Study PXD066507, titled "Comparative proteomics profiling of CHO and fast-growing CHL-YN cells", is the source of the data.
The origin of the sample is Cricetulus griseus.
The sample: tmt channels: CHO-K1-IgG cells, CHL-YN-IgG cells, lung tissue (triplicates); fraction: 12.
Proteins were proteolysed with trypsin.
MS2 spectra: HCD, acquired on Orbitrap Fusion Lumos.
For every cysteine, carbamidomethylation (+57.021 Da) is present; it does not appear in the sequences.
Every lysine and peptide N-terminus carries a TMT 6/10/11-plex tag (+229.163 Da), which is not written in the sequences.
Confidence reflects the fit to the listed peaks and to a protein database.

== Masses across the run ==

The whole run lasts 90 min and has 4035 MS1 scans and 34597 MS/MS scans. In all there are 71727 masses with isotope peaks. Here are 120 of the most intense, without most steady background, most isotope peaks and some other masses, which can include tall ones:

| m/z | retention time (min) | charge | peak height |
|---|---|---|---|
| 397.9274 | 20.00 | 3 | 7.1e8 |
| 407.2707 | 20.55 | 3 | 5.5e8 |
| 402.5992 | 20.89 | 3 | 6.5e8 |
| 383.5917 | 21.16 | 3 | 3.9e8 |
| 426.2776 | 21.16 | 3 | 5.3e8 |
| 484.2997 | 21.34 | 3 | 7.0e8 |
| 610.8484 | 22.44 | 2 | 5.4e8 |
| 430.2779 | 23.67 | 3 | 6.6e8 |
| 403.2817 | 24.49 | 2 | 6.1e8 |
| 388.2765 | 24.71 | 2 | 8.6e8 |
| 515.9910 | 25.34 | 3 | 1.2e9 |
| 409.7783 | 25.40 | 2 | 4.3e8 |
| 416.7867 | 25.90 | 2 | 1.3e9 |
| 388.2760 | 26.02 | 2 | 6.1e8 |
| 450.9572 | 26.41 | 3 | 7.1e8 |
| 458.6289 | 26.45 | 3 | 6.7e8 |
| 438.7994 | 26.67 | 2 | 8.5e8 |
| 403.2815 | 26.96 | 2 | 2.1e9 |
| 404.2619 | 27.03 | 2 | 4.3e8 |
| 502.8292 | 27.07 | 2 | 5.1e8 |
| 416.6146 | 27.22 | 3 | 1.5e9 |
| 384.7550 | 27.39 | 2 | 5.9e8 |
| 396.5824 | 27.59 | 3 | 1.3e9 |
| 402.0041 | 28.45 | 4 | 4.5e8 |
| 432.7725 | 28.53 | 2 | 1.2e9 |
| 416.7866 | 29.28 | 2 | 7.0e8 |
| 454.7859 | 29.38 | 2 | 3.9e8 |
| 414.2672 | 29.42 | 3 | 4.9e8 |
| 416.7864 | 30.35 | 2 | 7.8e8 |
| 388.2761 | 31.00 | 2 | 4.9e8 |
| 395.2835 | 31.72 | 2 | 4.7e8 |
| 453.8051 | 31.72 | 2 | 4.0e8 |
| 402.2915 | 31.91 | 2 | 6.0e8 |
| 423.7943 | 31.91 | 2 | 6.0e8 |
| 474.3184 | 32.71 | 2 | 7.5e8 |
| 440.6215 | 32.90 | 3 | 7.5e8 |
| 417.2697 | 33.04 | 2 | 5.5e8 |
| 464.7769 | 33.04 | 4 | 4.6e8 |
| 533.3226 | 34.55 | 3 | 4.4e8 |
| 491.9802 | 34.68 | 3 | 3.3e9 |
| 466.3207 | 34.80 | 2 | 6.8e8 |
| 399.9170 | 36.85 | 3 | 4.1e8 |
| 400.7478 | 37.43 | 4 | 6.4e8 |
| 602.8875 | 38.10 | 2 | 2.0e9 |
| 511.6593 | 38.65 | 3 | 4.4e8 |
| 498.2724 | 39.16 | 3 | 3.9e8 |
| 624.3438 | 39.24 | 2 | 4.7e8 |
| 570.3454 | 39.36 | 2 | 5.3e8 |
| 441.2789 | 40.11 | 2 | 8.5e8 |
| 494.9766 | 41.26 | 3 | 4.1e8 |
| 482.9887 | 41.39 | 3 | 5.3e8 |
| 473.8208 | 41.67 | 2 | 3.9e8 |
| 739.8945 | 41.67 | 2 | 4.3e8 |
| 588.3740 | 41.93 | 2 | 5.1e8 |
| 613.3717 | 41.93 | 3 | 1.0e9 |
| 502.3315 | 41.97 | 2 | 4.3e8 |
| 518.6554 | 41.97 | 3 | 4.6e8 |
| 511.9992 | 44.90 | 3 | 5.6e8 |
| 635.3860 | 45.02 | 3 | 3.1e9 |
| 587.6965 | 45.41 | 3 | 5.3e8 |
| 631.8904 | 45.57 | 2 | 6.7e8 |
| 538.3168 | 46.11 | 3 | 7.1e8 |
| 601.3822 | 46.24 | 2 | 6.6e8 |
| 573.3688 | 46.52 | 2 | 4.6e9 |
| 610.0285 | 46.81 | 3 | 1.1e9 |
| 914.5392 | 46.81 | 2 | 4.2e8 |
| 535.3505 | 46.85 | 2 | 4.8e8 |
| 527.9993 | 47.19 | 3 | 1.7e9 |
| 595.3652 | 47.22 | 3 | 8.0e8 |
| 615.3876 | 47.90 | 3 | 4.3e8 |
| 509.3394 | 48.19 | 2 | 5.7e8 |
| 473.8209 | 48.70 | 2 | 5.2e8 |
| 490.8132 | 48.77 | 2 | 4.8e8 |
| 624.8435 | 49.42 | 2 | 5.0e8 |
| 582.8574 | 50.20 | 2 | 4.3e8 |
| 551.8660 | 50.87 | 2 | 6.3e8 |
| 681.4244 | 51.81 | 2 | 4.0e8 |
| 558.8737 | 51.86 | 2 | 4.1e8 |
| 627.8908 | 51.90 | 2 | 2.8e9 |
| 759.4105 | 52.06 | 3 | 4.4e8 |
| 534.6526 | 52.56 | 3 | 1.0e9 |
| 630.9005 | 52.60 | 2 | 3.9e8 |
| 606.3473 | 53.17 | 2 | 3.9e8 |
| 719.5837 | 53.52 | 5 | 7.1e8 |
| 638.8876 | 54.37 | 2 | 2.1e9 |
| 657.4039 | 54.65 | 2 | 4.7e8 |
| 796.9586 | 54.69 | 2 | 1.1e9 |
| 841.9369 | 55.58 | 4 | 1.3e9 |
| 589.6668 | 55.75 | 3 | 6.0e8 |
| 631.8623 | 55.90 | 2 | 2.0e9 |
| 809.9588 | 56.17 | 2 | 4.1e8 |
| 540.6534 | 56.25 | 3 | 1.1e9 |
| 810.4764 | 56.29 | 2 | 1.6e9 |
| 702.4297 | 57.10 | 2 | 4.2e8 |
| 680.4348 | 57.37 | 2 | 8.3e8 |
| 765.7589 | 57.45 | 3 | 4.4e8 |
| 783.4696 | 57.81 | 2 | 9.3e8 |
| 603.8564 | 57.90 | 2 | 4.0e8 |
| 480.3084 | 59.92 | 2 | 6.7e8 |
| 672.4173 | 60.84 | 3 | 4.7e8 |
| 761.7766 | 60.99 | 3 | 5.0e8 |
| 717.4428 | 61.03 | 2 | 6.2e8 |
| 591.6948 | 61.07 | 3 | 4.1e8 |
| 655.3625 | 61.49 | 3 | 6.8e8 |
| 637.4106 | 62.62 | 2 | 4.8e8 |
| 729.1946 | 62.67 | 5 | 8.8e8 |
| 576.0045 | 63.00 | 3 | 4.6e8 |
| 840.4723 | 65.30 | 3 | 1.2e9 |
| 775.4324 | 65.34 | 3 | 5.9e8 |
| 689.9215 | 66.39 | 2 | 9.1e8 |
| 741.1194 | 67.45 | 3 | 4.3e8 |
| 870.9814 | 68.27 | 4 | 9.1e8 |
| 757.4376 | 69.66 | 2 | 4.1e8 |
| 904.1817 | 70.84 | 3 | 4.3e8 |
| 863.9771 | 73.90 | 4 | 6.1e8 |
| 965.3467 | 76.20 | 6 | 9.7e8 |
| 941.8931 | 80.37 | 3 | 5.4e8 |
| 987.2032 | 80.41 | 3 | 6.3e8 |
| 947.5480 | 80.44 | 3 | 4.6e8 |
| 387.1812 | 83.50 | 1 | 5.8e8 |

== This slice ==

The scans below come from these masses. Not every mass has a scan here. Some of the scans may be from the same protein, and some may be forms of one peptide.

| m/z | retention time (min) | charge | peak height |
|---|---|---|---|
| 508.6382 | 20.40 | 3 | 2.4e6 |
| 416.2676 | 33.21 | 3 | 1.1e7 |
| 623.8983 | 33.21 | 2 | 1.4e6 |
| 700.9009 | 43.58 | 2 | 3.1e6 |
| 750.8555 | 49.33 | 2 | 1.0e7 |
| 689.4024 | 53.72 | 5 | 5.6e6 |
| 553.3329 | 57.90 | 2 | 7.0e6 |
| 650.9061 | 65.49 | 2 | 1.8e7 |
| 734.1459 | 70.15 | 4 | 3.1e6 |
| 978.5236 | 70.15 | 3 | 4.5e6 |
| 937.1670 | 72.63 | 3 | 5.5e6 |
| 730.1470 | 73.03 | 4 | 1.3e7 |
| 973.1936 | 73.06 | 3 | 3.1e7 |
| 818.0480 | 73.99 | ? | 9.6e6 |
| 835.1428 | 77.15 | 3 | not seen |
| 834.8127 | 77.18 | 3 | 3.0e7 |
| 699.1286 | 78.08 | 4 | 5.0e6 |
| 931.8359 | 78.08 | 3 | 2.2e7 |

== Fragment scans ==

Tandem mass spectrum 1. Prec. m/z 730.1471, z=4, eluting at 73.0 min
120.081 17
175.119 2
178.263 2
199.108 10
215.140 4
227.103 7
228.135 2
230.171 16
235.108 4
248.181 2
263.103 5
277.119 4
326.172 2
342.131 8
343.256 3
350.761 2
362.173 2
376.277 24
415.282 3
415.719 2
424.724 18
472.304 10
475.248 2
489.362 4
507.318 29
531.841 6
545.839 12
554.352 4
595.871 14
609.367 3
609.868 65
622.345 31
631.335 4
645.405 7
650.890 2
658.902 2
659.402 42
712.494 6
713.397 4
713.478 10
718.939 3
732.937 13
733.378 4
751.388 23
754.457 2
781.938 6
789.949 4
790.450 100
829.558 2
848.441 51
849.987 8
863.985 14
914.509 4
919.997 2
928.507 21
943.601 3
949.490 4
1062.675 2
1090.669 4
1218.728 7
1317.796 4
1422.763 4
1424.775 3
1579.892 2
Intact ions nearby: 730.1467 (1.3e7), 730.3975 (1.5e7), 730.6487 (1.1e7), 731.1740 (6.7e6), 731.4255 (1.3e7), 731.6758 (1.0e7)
First choice: IKENFQVFDFELTPEDMK
Confidence in the match: firm, 99%
Protein: NADP-dependent oxidoreductase domain-containing protein (LOC100768090, A0A8C2LMZ2)
Fragment ions: 790.45: b9^2 | 609.87: b6^2 | 848.44: y5 | 659.40: b7^2 | 622.35: y3 | 507.32: y2 | 376.28: y1 | 751.39: y4 | 928.51: b11^2 | 424.72: y5^2 | 120.08: Imm-F | 230.17: cleaved tag | 863.99: b10^2 | 732.94: b8^2 | 545.84: b5^2 | 199.11: int(TP) | 472.30: b4^2 | 342.13: int(PED) | 227.10: int(PE) | 1218.73: b6 | 781.94: b9-17^2 | 263.10: int(FD) | 949.49: y6 | 733.38: y4-18 | 235.11: int(FD-28) | 277.12: int(FE) | 1090.67: b5 | 1317.80: b7 | 215.14: int(LT) | 415.28: b3^2 | 943.60: b4 | 343.26: b1 | 1579.89: b9 | 650.89: b7-17^2 | 350.76: b2^2 | 362.17: int(VFD) | 920.00: b11-17^2 | 415.72: y5-18^2 | 1062.68: a5 | 829.56: b3 | 475.25: y6^2 | 228.14: int(QV)

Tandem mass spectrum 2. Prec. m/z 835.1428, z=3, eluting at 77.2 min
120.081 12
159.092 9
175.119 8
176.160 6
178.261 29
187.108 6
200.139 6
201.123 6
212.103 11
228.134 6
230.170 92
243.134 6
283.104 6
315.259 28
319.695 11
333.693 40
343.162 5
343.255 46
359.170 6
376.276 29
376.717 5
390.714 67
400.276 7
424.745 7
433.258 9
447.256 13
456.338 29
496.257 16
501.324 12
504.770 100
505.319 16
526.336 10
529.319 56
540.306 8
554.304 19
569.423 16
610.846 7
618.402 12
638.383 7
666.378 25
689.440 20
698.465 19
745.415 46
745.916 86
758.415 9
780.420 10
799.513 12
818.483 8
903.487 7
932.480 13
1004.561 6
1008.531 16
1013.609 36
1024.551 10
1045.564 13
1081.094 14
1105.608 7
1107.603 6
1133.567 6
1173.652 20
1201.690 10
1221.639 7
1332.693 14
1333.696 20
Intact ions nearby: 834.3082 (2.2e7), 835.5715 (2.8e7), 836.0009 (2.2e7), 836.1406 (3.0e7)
First choice: IILETVDIRDTWEALEK picked at isotope +1
Confidence in the match: tentative, 60%
Protein: NADP-dependent oxidoreductase domain-containing protein (LOC100768090, A0A8C2LMZ2), if the peptide is right
Fragment ions: 230.17: cleaved tag | 745.92: y10^2 13C | 745.42: y10^2 | 343.26: b1 | 1013.61: b7 | 456.34: b2 | 376.28: y1 | 315.26: a1 | 689.44: y4 | 698.47: b4 | 505.32: y2 | 569.42: b3 | 618.40: y3 | 799.51: b5 | 159.09: Imm-W | 818.48: y5 | 1105.61: y7 | 1004.56: y6

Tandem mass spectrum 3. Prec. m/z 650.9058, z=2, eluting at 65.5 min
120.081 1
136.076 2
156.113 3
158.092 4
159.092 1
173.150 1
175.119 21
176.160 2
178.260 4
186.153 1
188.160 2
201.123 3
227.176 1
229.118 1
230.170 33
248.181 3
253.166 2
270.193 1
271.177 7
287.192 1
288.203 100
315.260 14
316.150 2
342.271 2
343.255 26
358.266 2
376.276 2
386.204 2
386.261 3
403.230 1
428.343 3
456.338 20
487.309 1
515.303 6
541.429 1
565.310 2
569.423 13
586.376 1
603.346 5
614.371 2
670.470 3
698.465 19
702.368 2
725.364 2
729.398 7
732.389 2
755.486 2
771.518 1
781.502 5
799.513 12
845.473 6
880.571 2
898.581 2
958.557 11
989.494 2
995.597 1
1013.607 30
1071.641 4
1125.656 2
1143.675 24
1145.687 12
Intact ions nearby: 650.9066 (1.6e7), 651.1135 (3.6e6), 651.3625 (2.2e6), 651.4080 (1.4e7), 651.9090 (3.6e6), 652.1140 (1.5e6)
First choice: IILETVDIR
Confidence in the match: firm, 99%
Protein: NADP-dependent oxidoreductase domain-containing protein (LOC100768090, A0A8C2LMZ2)
Fragment ions: 288.20: y2 | 230.17: cleaved tag | 1013.61: b7 | 343.26: b1 | 175.12: y1 | 456.34: b2 | 698.47: b4 | 315.26: a1 | 569.42: b3 | 799.51: b5 | 958.56: y8 | 271.18: y2-17 | 845.47: y7 | 603.35: y5 | 781.50: b5-18 | 158.09: y1-17 | 201.12: int(TV) | 670.47: a4 | 428.34: a2 | 880.57: b6-18 | 898.58: b6 | 732.39: y6 | 316.15: int(TVD) | 386.20: y3-17 | 227.18: int(IL) | 771.52: a5 | 541.43: a3 | 995.60: b7-18 | 270.19: y2-18 | 403.23: y3 | 229.12: int(DI)

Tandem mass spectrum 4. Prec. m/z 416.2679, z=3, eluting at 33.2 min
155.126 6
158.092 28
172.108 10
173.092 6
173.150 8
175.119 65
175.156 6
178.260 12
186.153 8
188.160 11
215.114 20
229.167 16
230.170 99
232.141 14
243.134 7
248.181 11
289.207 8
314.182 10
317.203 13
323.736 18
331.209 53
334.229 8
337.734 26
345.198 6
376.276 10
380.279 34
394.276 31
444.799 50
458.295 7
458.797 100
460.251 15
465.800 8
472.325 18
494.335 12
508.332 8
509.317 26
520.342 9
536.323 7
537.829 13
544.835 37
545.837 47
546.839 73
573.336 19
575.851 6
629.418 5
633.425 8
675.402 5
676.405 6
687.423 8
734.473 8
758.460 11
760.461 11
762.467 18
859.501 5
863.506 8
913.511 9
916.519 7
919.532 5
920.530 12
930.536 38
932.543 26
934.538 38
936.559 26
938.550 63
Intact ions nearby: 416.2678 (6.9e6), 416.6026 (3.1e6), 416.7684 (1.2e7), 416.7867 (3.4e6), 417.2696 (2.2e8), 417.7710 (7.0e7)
First choice: SKLEVGR
Confidence in the match: firm, 99%
Protein: Protein BUD31 homolog (Bud31, G3I387)
Fragment ions: 458.80: b4^2 | 230.17: cleaved tag | 175.12: y1 | 331.21: y3 | 394.28: b3^2 | 158.09: y1-17 | 337.73: b2^2 | 215.11: y2-17 | 573.34: y5 | 460.25: y4 | 232.14: y2 | 317.20: b1 | 314.18: y3-17 | 508.33: b5^2 | 289.21: a1 | 465.80: y6^2

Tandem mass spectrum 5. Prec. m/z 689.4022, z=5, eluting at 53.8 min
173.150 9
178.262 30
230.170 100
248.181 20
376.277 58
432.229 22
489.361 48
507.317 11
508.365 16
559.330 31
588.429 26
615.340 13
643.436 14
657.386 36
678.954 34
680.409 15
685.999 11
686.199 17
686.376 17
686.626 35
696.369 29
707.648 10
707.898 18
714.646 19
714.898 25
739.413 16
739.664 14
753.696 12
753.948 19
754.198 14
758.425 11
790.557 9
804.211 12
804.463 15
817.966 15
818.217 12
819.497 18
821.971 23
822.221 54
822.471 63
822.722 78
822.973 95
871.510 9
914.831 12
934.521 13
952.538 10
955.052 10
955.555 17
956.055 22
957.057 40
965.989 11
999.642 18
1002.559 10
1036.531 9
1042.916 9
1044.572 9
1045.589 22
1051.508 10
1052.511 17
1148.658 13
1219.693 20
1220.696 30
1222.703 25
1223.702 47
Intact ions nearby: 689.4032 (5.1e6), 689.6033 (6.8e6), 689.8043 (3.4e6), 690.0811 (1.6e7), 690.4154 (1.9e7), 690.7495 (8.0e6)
First choice: SDFKEYEKEQDKPSNLVLK
Confidence in the match: firm, 99%
Protein: Peptidyl-prolyl cis-trans isomerase (Ppil4, G3H3S9)
Fragment ions: 230.17: cleaved tag | 376.28: y1 | 489.36: y2 | 678.95: y8^2 | 696.37: b11^3 | 588.43: y3 | 432.23: b2 | 999.64: y7 | 686.20: precursor-17^5 13C | 615.34: b9^3 | 914.83: b15^3 | 686.00: precursor-17^5

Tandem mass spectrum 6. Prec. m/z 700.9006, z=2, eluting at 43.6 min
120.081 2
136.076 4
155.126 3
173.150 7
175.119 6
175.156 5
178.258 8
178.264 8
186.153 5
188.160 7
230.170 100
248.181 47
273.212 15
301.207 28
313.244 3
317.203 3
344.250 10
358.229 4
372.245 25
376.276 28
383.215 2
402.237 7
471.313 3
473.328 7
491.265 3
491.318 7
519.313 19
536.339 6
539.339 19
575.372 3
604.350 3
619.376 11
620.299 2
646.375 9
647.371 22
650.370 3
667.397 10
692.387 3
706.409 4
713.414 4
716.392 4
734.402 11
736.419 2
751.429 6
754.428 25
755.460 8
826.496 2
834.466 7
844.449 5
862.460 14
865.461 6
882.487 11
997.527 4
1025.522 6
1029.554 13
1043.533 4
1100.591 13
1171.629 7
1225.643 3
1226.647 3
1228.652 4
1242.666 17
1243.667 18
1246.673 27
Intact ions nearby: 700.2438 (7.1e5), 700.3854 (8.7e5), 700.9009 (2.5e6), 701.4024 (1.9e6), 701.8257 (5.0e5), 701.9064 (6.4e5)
First choice: AAFQSQYK
Confidence in the match: firm, 99%
Protein: ATP-dependent RNA helicase DDX42 (Ddx42, G3HCV0)
Fragment ions: 230.17: cleaved tag | 376.28: y1 | 301.21: b1 | 754.43: y4 | 372.25: b2 | 647.37: b4 | 519.31: b3 | 539.34: y2 | 273.21: a1 | 862.46: b6 | 1100.59: y7 | 1029.55: y6 | 734.40: b5 | 882.49: y5 | 619.38: a4 | 667.40: y3 | 344.25: a2 | 834.47: a6 | 491.32: a3 | 1025.52: b7 | 865.46: y5-17 | 844.45: b6-18 | 997.53: a7 | 716.39: b5-18 | 706.41: a5 | 136.08: Imm-Y | 692.39: precursor-17^2 | 650.37: y3-17 | 120.08: Imm-F | 736.42: y4-18

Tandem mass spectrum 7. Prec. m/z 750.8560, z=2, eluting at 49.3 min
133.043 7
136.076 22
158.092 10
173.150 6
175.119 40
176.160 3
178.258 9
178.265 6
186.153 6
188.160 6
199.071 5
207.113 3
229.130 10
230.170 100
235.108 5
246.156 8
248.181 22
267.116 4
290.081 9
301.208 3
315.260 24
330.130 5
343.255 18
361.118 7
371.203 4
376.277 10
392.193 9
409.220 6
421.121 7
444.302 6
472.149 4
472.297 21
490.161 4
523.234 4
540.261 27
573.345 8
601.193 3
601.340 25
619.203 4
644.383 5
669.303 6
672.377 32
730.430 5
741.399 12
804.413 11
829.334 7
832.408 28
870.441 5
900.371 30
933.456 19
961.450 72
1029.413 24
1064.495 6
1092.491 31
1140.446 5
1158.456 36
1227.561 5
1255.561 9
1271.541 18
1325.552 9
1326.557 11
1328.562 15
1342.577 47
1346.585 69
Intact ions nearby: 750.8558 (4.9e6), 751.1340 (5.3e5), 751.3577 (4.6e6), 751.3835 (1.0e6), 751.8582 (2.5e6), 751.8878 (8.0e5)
First choice: IEEACEMYAR
Confidence in the match: firm, 99%
Protein: Alpha-soluble NSF attachment protein isoform X2 (Napa, A0A8C2LIB4)
Fragment ions: 230.17: cleaved tag | 961.45: b6 | 175.12: y1 | 1158.46: y9 | 672.38: b4 | 1092.49: b7 | 900.37: y7 | 832.41: b5 | 540.26: y4 | 601.34: b3 | 1029.41: y8 | 315.26: a1 | 136.08: Imm-Y | 472.30: b2 | 933.46: a6 | 343.26: b1 | 804.41: a5 | 229.13: y2-17 | 158.09: y1-17 | 290.08: int(CE) | 1255.56: b8 | 392.19: y3-17 | 246.16: y2 | 573.35: a3 | 421.12: int(CEM) | 361.12: int(EAC) | 829.33: y6 | 133.04: Imm-C(cam) | 1064.50: a7 | 409.22: y3 | 444.30: a2 | 669.30: y5 | 1227.56: a8 | 644.38: a4 | 1140.45: y9-18 | 235.11: int(YA) | 330.13: int(EEA) | 490.16: int(EEAC) | 523.23: y4-17 | 207.11: int(YA-28)

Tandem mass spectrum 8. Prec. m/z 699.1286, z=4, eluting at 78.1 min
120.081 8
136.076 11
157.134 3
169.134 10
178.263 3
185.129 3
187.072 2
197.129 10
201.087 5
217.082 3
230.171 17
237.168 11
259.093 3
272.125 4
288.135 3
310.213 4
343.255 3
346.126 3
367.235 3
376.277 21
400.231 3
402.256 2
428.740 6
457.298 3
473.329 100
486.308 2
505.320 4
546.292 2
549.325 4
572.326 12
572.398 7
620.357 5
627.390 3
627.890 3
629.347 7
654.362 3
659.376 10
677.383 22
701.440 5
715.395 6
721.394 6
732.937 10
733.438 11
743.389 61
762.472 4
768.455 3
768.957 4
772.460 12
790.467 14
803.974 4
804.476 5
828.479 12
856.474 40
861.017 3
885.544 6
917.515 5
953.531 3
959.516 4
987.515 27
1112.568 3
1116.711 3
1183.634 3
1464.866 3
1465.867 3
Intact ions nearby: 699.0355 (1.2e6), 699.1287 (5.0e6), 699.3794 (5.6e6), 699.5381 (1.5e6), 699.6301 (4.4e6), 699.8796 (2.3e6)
First choice: LNDGNLMPVLGFGTFASEEVPK
Confidence in the match: firm, 99%
Protein: NADP-dependent oxidoreductase domain-containing protein (LOC100768090, A0A8C2LMZ2)
Fragment ions: 473.33: y2 | 743.39: b5 | 856.47: b6 | 987.52: b7 | 376.28: y1 | 230.17: cleaved tag | 828.48: a6 | 572.33: b3 | 237.17: y2^2 | 169.13: int(PV-28) | 197.13: int(PV) | 120.08: Imm-F | 572.40: y3 | 629.35: b4 | 715.40: a5 | 701.44: y4 | 917.52: y6 | 310.21: int(PVL) | 959.52: a7 | 217.08: int(SE) | 1183.63: b9 | 367.24: int(PVLG) | 457.30: b2 | 343.26: b1 | 346.13: int(SEE) | 259.09: int(EE)

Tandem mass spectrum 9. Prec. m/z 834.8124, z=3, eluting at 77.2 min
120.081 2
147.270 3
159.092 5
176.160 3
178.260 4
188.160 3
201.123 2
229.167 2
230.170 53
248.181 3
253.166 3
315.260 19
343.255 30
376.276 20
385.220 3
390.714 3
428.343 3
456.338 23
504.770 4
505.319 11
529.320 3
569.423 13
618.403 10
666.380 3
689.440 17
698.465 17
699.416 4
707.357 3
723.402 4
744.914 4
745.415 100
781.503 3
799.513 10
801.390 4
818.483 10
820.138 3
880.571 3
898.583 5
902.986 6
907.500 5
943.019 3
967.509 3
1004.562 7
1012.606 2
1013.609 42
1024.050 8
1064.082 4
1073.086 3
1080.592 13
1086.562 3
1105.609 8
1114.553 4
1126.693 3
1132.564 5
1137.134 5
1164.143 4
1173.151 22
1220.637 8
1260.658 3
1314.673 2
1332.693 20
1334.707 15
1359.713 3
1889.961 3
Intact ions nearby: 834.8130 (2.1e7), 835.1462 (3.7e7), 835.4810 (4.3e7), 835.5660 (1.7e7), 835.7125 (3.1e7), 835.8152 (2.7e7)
Against scan 3, this peptide measures about 1201.62 Da heavier. The peaks in common include scan 3's b1, b2, b3, b4, b5, b6 and b7.
First choice: IILETVDIRDTWEALEK
Confidence in the match: firm, 99%
Protein: NADP-dependent oxidoreductase domain-containing protein (LOC100768090, A0A8C2LMZ2)
Fragment ions: 745.42: y10^2 | 230.17: cleaved tag | 1013.61: b7 | 343.26: b1 | 456.34: b2 | 376.28: y1 | 315.26: a1 | 689.44: y4 | 698.47: b4 | 1080.59: y16^2 | 569.42: b3 | 505.32: y2 | 799.51: b5 | 818.48: y5 | 618.40: y3 | 1024.05: y15^2 | 1220.64: y8 | 1105.61: y7 | 1004.56: y6 | 902.99: y13^2 | 159.09: Imm-W | 898.58: b6 | 907.50: b13^2 | 699.42: b10^2 | 1064.08: b16^2 | 428.34: a2 | 880.57: b6-18 | 253.17: y2^2 | 967.51: y14^2 | 781.50: b5-18 | 385.22: int(DIR) | 1126.69: b8 | 1359.71: y9-17 | 943.02: b14^2 | 201.12: int(TV)

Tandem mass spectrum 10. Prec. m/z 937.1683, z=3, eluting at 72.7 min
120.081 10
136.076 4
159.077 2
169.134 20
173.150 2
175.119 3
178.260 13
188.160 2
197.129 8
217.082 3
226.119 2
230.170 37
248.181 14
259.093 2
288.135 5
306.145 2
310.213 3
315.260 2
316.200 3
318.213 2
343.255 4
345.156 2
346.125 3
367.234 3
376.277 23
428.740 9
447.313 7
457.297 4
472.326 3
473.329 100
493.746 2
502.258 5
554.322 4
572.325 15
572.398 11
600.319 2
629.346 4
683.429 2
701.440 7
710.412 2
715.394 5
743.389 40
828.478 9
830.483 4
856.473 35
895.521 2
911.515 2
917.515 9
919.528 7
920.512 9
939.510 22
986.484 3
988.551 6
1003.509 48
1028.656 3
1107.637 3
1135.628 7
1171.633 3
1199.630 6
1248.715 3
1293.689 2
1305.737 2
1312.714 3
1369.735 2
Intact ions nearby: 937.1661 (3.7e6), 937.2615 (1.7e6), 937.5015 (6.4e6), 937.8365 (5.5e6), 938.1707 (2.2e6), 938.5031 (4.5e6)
Relative to scan 8, the neutral mass is about 16.00 Da heavier. Recurring here: scan 8's b4, b5, b6, y1, y2, y3, y4 and y6. Shifted by that mass: that scan's b7 to 1003.51, b9 to 1199.63.
First choice: LNDGNLM[+15.9949]PVLGFGTFASEEVPK
Confidence in the match: firm, 99%
Protein: NADP-dependent oxidoreductase domain-containing protein (LOC100768090, A0A8C2LMZ2)
Fragment ions: 473.33: y2 | 1003.51: b7 | 743.39: b5 | 230.17: cleaved tag | 856.47: b6 | 376.28: y1 | 939.51: b7-64 | 169.13: int(PV-28) | 572.33: b3 | 572.40: y3 | 120.08: Imm-F | 917.52: y6 | 828.48: a6 | 197.13: int(PV) | 1135.63: y8 | 701.44: y4 | 1199.63: b9 | 988.55: y7 | 288.14: int(FGT-18) | 715.39: a5 | 343.26: b1 | 830.48: y5 | 457.30: b2 | 629.35: b4 | 1312.71: b10 | 1248.72: b10-64 | 310.21: int(PVL) | 367.23: int(PVLG) | 217.08: int(SE) | 346.13: int(SEE) | 1171.63: a9 | 986.48: b7-17 | 315.26: a1 | 1305.74: b11-64 | 306.15: int(FGT) | 1369.74: b11 | 1293.69: y10 | 683.43: y4-18 | 159.08: int(GT) | 259.09: int(EE)

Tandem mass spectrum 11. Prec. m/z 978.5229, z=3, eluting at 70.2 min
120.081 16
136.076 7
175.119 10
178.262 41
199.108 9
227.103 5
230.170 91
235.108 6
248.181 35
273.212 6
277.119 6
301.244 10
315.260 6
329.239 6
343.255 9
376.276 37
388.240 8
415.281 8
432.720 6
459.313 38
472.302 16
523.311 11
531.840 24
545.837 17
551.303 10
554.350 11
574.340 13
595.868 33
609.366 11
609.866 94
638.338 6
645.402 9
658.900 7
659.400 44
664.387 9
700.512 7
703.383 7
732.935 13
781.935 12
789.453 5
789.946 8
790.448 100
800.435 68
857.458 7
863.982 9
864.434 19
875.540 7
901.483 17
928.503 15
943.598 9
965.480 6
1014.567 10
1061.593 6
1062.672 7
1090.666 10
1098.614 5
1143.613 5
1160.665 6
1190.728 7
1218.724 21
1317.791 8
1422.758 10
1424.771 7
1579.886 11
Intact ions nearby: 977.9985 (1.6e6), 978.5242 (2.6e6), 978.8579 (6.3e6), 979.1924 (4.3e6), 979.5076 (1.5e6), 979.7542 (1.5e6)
Against scan 1, this peptide measures about 15.99 Da heavier. The peaks in common include scan 1's b7, b7^2, b8^2, b9, b9^2, b10^2, b11^2 and y1. Moved by the same mass, divided by the ion's charge: that scan's y2 to 523.31, y3 to 638.34, y5 to 864.43, y5^2 to 432.72, y6 to 965.48.
First choice: IKENFQVFDFELTPEDM[+15.9949]K
Confidence in the match: firm, 99%
Protein: NADP-dependent oxidoreductase domain-containing protein (LOC100768090, A0A8C2LMZ2)
Fragment ions: 790.45: b9^2 | 609.87: b6^2 | 230.17: cleaved tag | 800.44: y5-64 | 659.40: b7^2 | 459.31: y2-64 | 376.28: y1 | 1218.72: b6 | 864.43: y5 | 901.48: y6-64 | 545.84: b5^2 | 472.30: b4^2 | 120.08: Imm-F | 928.50: b11^2 | 732.94: b8^2 | 574.34: y3-64 | 781.94: b9-17^2 | 523.31: y2 | 1579.89: b9 | 1014.57: y7-64 | 1090.67: b5 | 863.98: b10^2 | 199.11: int(TP) | 943.60: b4 | 343.26: b1 | 1317.79: b7 | 415.28: b3^2 | 1062.67: a5 | 1190.73: a6 | 703.38: y4-64 | 700.51: b2 | 277.12: int(FE) | 315.26: a1 | 965.48: y6 | 432.72: y5^2 | 638.34: y3 | 1143.61: y8-64 | 227.10: int(PE)

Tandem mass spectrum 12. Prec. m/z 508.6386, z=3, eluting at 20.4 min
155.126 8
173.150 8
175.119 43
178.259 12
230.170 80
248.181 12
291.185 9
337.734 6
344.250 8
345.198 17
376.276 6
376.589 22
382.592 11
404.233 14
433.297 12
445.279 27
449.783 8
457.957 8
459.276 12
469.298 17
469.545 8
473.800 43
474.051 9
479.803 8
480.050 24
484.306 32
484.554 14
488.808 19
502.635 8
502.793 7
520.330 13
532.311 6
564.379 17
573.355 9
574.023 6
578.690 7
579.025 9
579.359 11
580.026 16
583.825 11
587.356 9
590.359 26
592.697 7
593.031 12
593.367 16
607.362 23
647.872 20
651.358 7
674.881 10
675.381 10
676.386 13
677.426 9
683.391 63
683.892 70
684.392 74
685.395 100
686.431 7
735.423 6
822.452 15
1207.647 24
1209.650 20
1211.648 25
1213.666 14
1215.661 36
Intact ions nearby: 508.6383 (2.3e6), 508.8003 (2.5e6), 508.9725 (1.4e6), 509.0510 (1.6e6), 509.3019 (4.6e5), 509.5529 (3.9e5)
First choice: DKSQSSGK
Confidence in the match: good, 90%
Protein: Eukaryotic translation initiation factor 4E type 2 (I79_022261, G3IEV7)
Fragment ions: 230.17: cleaved tag | 590.36: y7^2 | 607.36: y4 | 345.20: b1 | 822.45: y6 | 520.33: y3 | 433.30: y2 | 459.28: b4^2 | 502.64: precursor-18^3 | 502.79: b5^2 | 735.42: y5 | 376.28: y1

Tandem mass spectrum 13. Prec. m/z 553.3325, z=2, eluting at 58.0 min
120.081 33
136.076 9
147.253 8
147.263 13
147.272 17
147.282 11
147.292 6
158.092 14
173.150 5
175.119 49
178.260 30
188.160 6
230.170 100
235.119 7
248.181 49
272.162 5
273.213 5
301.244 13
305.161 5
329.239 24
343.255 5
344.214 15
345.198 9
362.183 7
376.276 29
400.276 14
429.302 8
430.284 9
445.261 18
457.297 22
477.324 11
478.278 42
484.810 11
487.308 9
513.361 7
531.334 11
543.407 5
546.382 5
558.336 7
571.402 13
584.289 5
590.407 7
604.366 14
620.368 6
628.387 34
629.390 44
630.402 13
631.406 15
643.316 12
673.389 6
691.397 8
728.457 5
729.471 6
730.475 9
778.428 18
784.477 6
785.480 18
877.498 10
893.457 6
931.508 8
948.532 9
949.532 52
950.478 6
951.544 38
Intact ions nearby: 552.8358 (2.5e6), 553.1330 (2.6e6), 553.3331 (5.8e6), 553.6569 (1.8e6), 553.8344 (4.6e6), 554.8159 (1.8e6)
First choice: VAIDVGFR
Confidence in the match: firm, 99%
Protein: NADP-dependent oxidoreductase domain-containing protein (LOC100768090, A0A8C2LMZ2)
Fragment ions: 230.17: cleaved tag | 175.12: y1 | 478.28: y4 | 628.39: b4 | 120.08: Imm-F | 329.24: b1 | 400.28: b2 | 158.09: y1-17 | 301.24: a1 | 513.36: b3 | 362.18: y3-17 | 784.48: b6 | 305.16: y2-17

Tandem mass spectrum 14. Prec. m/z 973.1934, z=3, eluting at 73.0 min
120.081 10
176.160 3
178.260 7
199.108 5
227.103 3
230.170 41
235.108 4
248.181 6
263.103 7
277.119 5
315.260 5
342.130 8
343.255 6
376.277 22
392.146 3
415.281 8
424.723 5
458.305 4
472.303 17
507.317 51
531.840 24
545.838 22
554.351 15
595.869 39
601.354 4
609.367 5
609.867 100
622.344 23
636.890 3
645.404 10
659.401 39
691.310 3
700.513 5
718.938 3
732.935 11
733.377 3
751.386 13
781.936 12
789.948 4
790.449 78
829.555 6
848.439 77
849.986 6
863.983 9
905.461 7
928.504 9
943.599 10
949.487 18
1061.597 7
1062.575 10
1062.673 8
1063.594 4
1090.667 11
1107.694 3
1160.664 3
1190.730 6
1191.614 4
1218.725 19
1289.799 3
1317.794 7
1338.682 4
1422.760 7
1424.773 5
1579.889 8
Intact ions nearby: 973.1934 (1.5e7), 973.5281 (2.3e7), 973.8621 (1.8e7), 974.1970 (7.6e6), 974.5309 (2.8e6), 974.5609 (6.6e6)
The same neutral mass as scan 1, at another charge and at about the same time. The peaks in common include scan 1's b11^2, y1, y2, y3, y4, y5, y5^2 and y6.
First choice: IKENFQVFDFELTPEDMK
Confidence in the match: firm, 99%
Protein: NADP-dependent oxidoreductase domain-containing protein (LOC100768090, A0A8C2LMZ2)
Fragment ions: 609.87: b6^2 | 790.45: b9^2 | 848.44: y5 | 507.32: y2 | 230.17: cleaved tag | 659.40: b7^2 | 622.34: y3 | 376.28: y1 | 545.84: b5^2 | 1218.73: b6 | 949.49: y6 | 472.30: b4^2 | 751.39: y4 | 781.94: b9-17^2 | 732.94: b8^2 | 1090.67: b5 | 943.60: b4 | 120.08: Imm-F | 1062.58: y7 | 928.50: b11^2 | 863.98: b10^2 | 1062.67: a5 | 342.13: int(PED) | 415.28: b3^2 | 1579.89: b9 | 1317.79: b7 | 263.10: int(FD) | 1190.73: a6 | 343.26: b1 | 829.56: b3 | 424.72: y5^2 | 277.12: int(FE) | 700.51: b2 | 199.11: int(TP) | 315.26: a1 | 1338.68: y9 | 235.11: int(FD-28) | 1191.61: y8 | 601.35: b6-17^2 | 1289.80: a7 | 227.10: int(PE) | 733.38: y4-18 | 392.15: int(DFE)

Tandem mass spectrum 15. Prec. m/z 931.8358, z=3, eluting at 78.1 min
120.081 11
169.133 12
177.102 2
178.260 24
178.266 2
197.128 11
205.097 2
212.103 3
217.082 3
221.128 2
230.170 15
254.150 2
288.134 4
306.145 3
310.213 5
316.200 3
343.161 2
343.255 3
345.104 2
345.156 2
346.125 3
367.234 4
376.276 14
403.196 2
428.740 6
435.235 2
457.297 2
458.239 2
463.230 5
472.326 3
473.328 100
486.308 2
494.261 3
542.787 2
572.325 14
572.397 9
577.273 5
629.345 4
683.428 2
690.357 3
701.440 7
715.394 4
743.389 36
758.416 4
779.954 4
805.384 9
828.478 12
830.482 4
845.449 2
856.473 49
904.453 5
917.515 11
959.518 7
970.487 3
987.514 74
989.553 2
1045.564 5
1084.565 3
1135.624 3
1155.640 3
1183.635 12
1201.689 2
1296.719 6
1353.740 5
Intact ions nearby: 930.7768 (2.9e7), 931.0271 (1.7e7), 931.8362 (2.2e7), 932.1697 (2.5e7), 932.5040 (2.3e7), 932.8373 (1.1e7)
The same neutral mass as scan 8, in a different charge state and at about the same time. Shared peaks include scan 8's b6, b7, b9, y1, y2, y3, y4 and y6.
First choice: LNDGNLMPVLGFGTFASEEVPK
Confidence in the match: firm, 99%
Protein: NADP-dependent oxidoreductase domain-containing protein (LOC100768090, A0A8C2LMZ2)
Fragment ions: 473.33: y2 | 987.51: b7 | 856.47: b6 | 743.39: b5 | 230.17: cleaved tag | 376.28: y1 | 572.33: b3 | 828.48: a6 | 1183.64: b9 | 169.13: int(PV-28) | 197.13: int(PV) | 917.52: y6 | 120.08: Imm-F | 572.40: y3 | 701.44: y4 | 959.52: a7 | 1296.72: b10 | 310.21: int(PVL) | 1353.74: b11 | 288.13: int(FGT-18) | 830.48: y5 | 367.23: int(PVLG) | 629.35: b4 | 715.39: a5 | 217.08: int(SE) | 346.13: int(SEE) | 1155.64: a9 | 1084.57: b8 | 970.49: b7-17 | 306.15: int(FGT) | 1135.62: y8 | 343.26: b1 | 457.30: b2 | 205.10: int(GF) | 177.10: int(GF-28) | 683.43: y4-18

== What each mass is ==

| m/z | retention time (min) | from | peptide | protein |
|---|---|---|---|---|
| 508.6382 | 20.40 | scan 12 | DKSQSSGK | Eukaryotic translation initiation factor 4E type 2 (G3IEV7) |
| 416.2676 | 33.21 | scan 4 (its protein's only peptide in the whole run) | SKLEVGR | Bud31 (rests on one peptide) |
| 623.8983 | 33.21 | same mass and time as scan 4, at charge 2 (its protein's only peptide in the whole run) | SKLEVGR | Bud31 (rests on one peptide) |
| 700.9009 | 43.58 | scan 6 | AAFQSQYK | Ddx42 |
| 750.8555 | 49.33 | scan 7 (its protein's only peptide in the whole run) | IEEACEMYAR | Napa (rests on one peptide) |
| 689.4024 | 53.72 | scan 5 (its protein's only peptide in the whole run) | SDFKEYEKEQDKPSNLVLK | Ppil4 (rests on one peptide) |
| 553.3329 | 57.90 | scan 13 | VAIDVGFR | NADP-dependent oxidoreductase domain-containing protein (A0A8C2LMZ2) |
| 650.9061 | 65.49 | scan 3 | IILETVDIR | NADP-dependent oxidoreductase domain-containing protein (A0A8C2LMZ2) |
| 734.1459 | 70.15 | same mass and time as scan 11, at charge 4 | IKENFQVFDFELTPEDM[+15.9949]K | NADP-dependent oxidoreductase domain-containing protein (A0A8C2LMZ2) |
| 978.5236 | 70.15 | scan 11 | IKENFQVFDFELTPEDM[+15.9949]K | NADP-dependent oxidoreductase domain-containing protein (A0A8C2LMZ2) |
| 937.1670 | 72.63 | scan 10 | LNDGNLM[+15.9949]PVLGFGTFASEEVPK | NADP-dependent oxidoreductase domain-containing protein (A0A8C2LMZ2) |
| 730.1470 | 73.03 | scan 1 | IKENFQVFDFELTPEDMK | NADP-dependent oxidoreductase domain-containing protein (A0A8C2LMZ2) |
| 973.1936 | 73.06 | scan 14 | IKENFQVFDFELTPEDMK | NADP-dependent oxidoreductase domain-containing protein (A0A8C2LMZ2) |
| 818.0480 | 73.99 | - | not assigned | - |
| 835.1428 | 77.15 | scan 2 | IILETVDIRDTWEALEK picked at isotope +1 (uncertain) | NADP-dependent oxidoreductase domain-containing protein (A0A8C2LMZ2), if the peptide is right |
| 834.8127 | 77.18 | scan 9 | IILETVDIRDTWEALEK | NADP-dependent oxidoreductase domain-containing protein (A0A8C2LMZ2) |
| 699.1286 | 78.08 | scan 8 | LNDGNLMPVLGFGTFASEEVPK | NADP-dependent oxidoreductase domain-containing protein (A0A8C2LMZ2) |
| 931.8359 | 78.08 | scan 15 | LNDGNLMPVLGFGTFASEEVPK | NADP-dependent oxidoreductase domain-containing protein (A0A8C2LMZ2) |

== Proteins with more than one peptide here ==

- Scans 1, 3, 8, 9, 10, 11, 13, 14 and 15: 5 peptides of NADP-dependent oxidoreductase domain-containing protein (LOC100768090, A0A8C2LMZ2). These scans cover residues 11-32, 41-48, 138-154 and 278-295 of its 324 residues. Scan 2 may belong here too.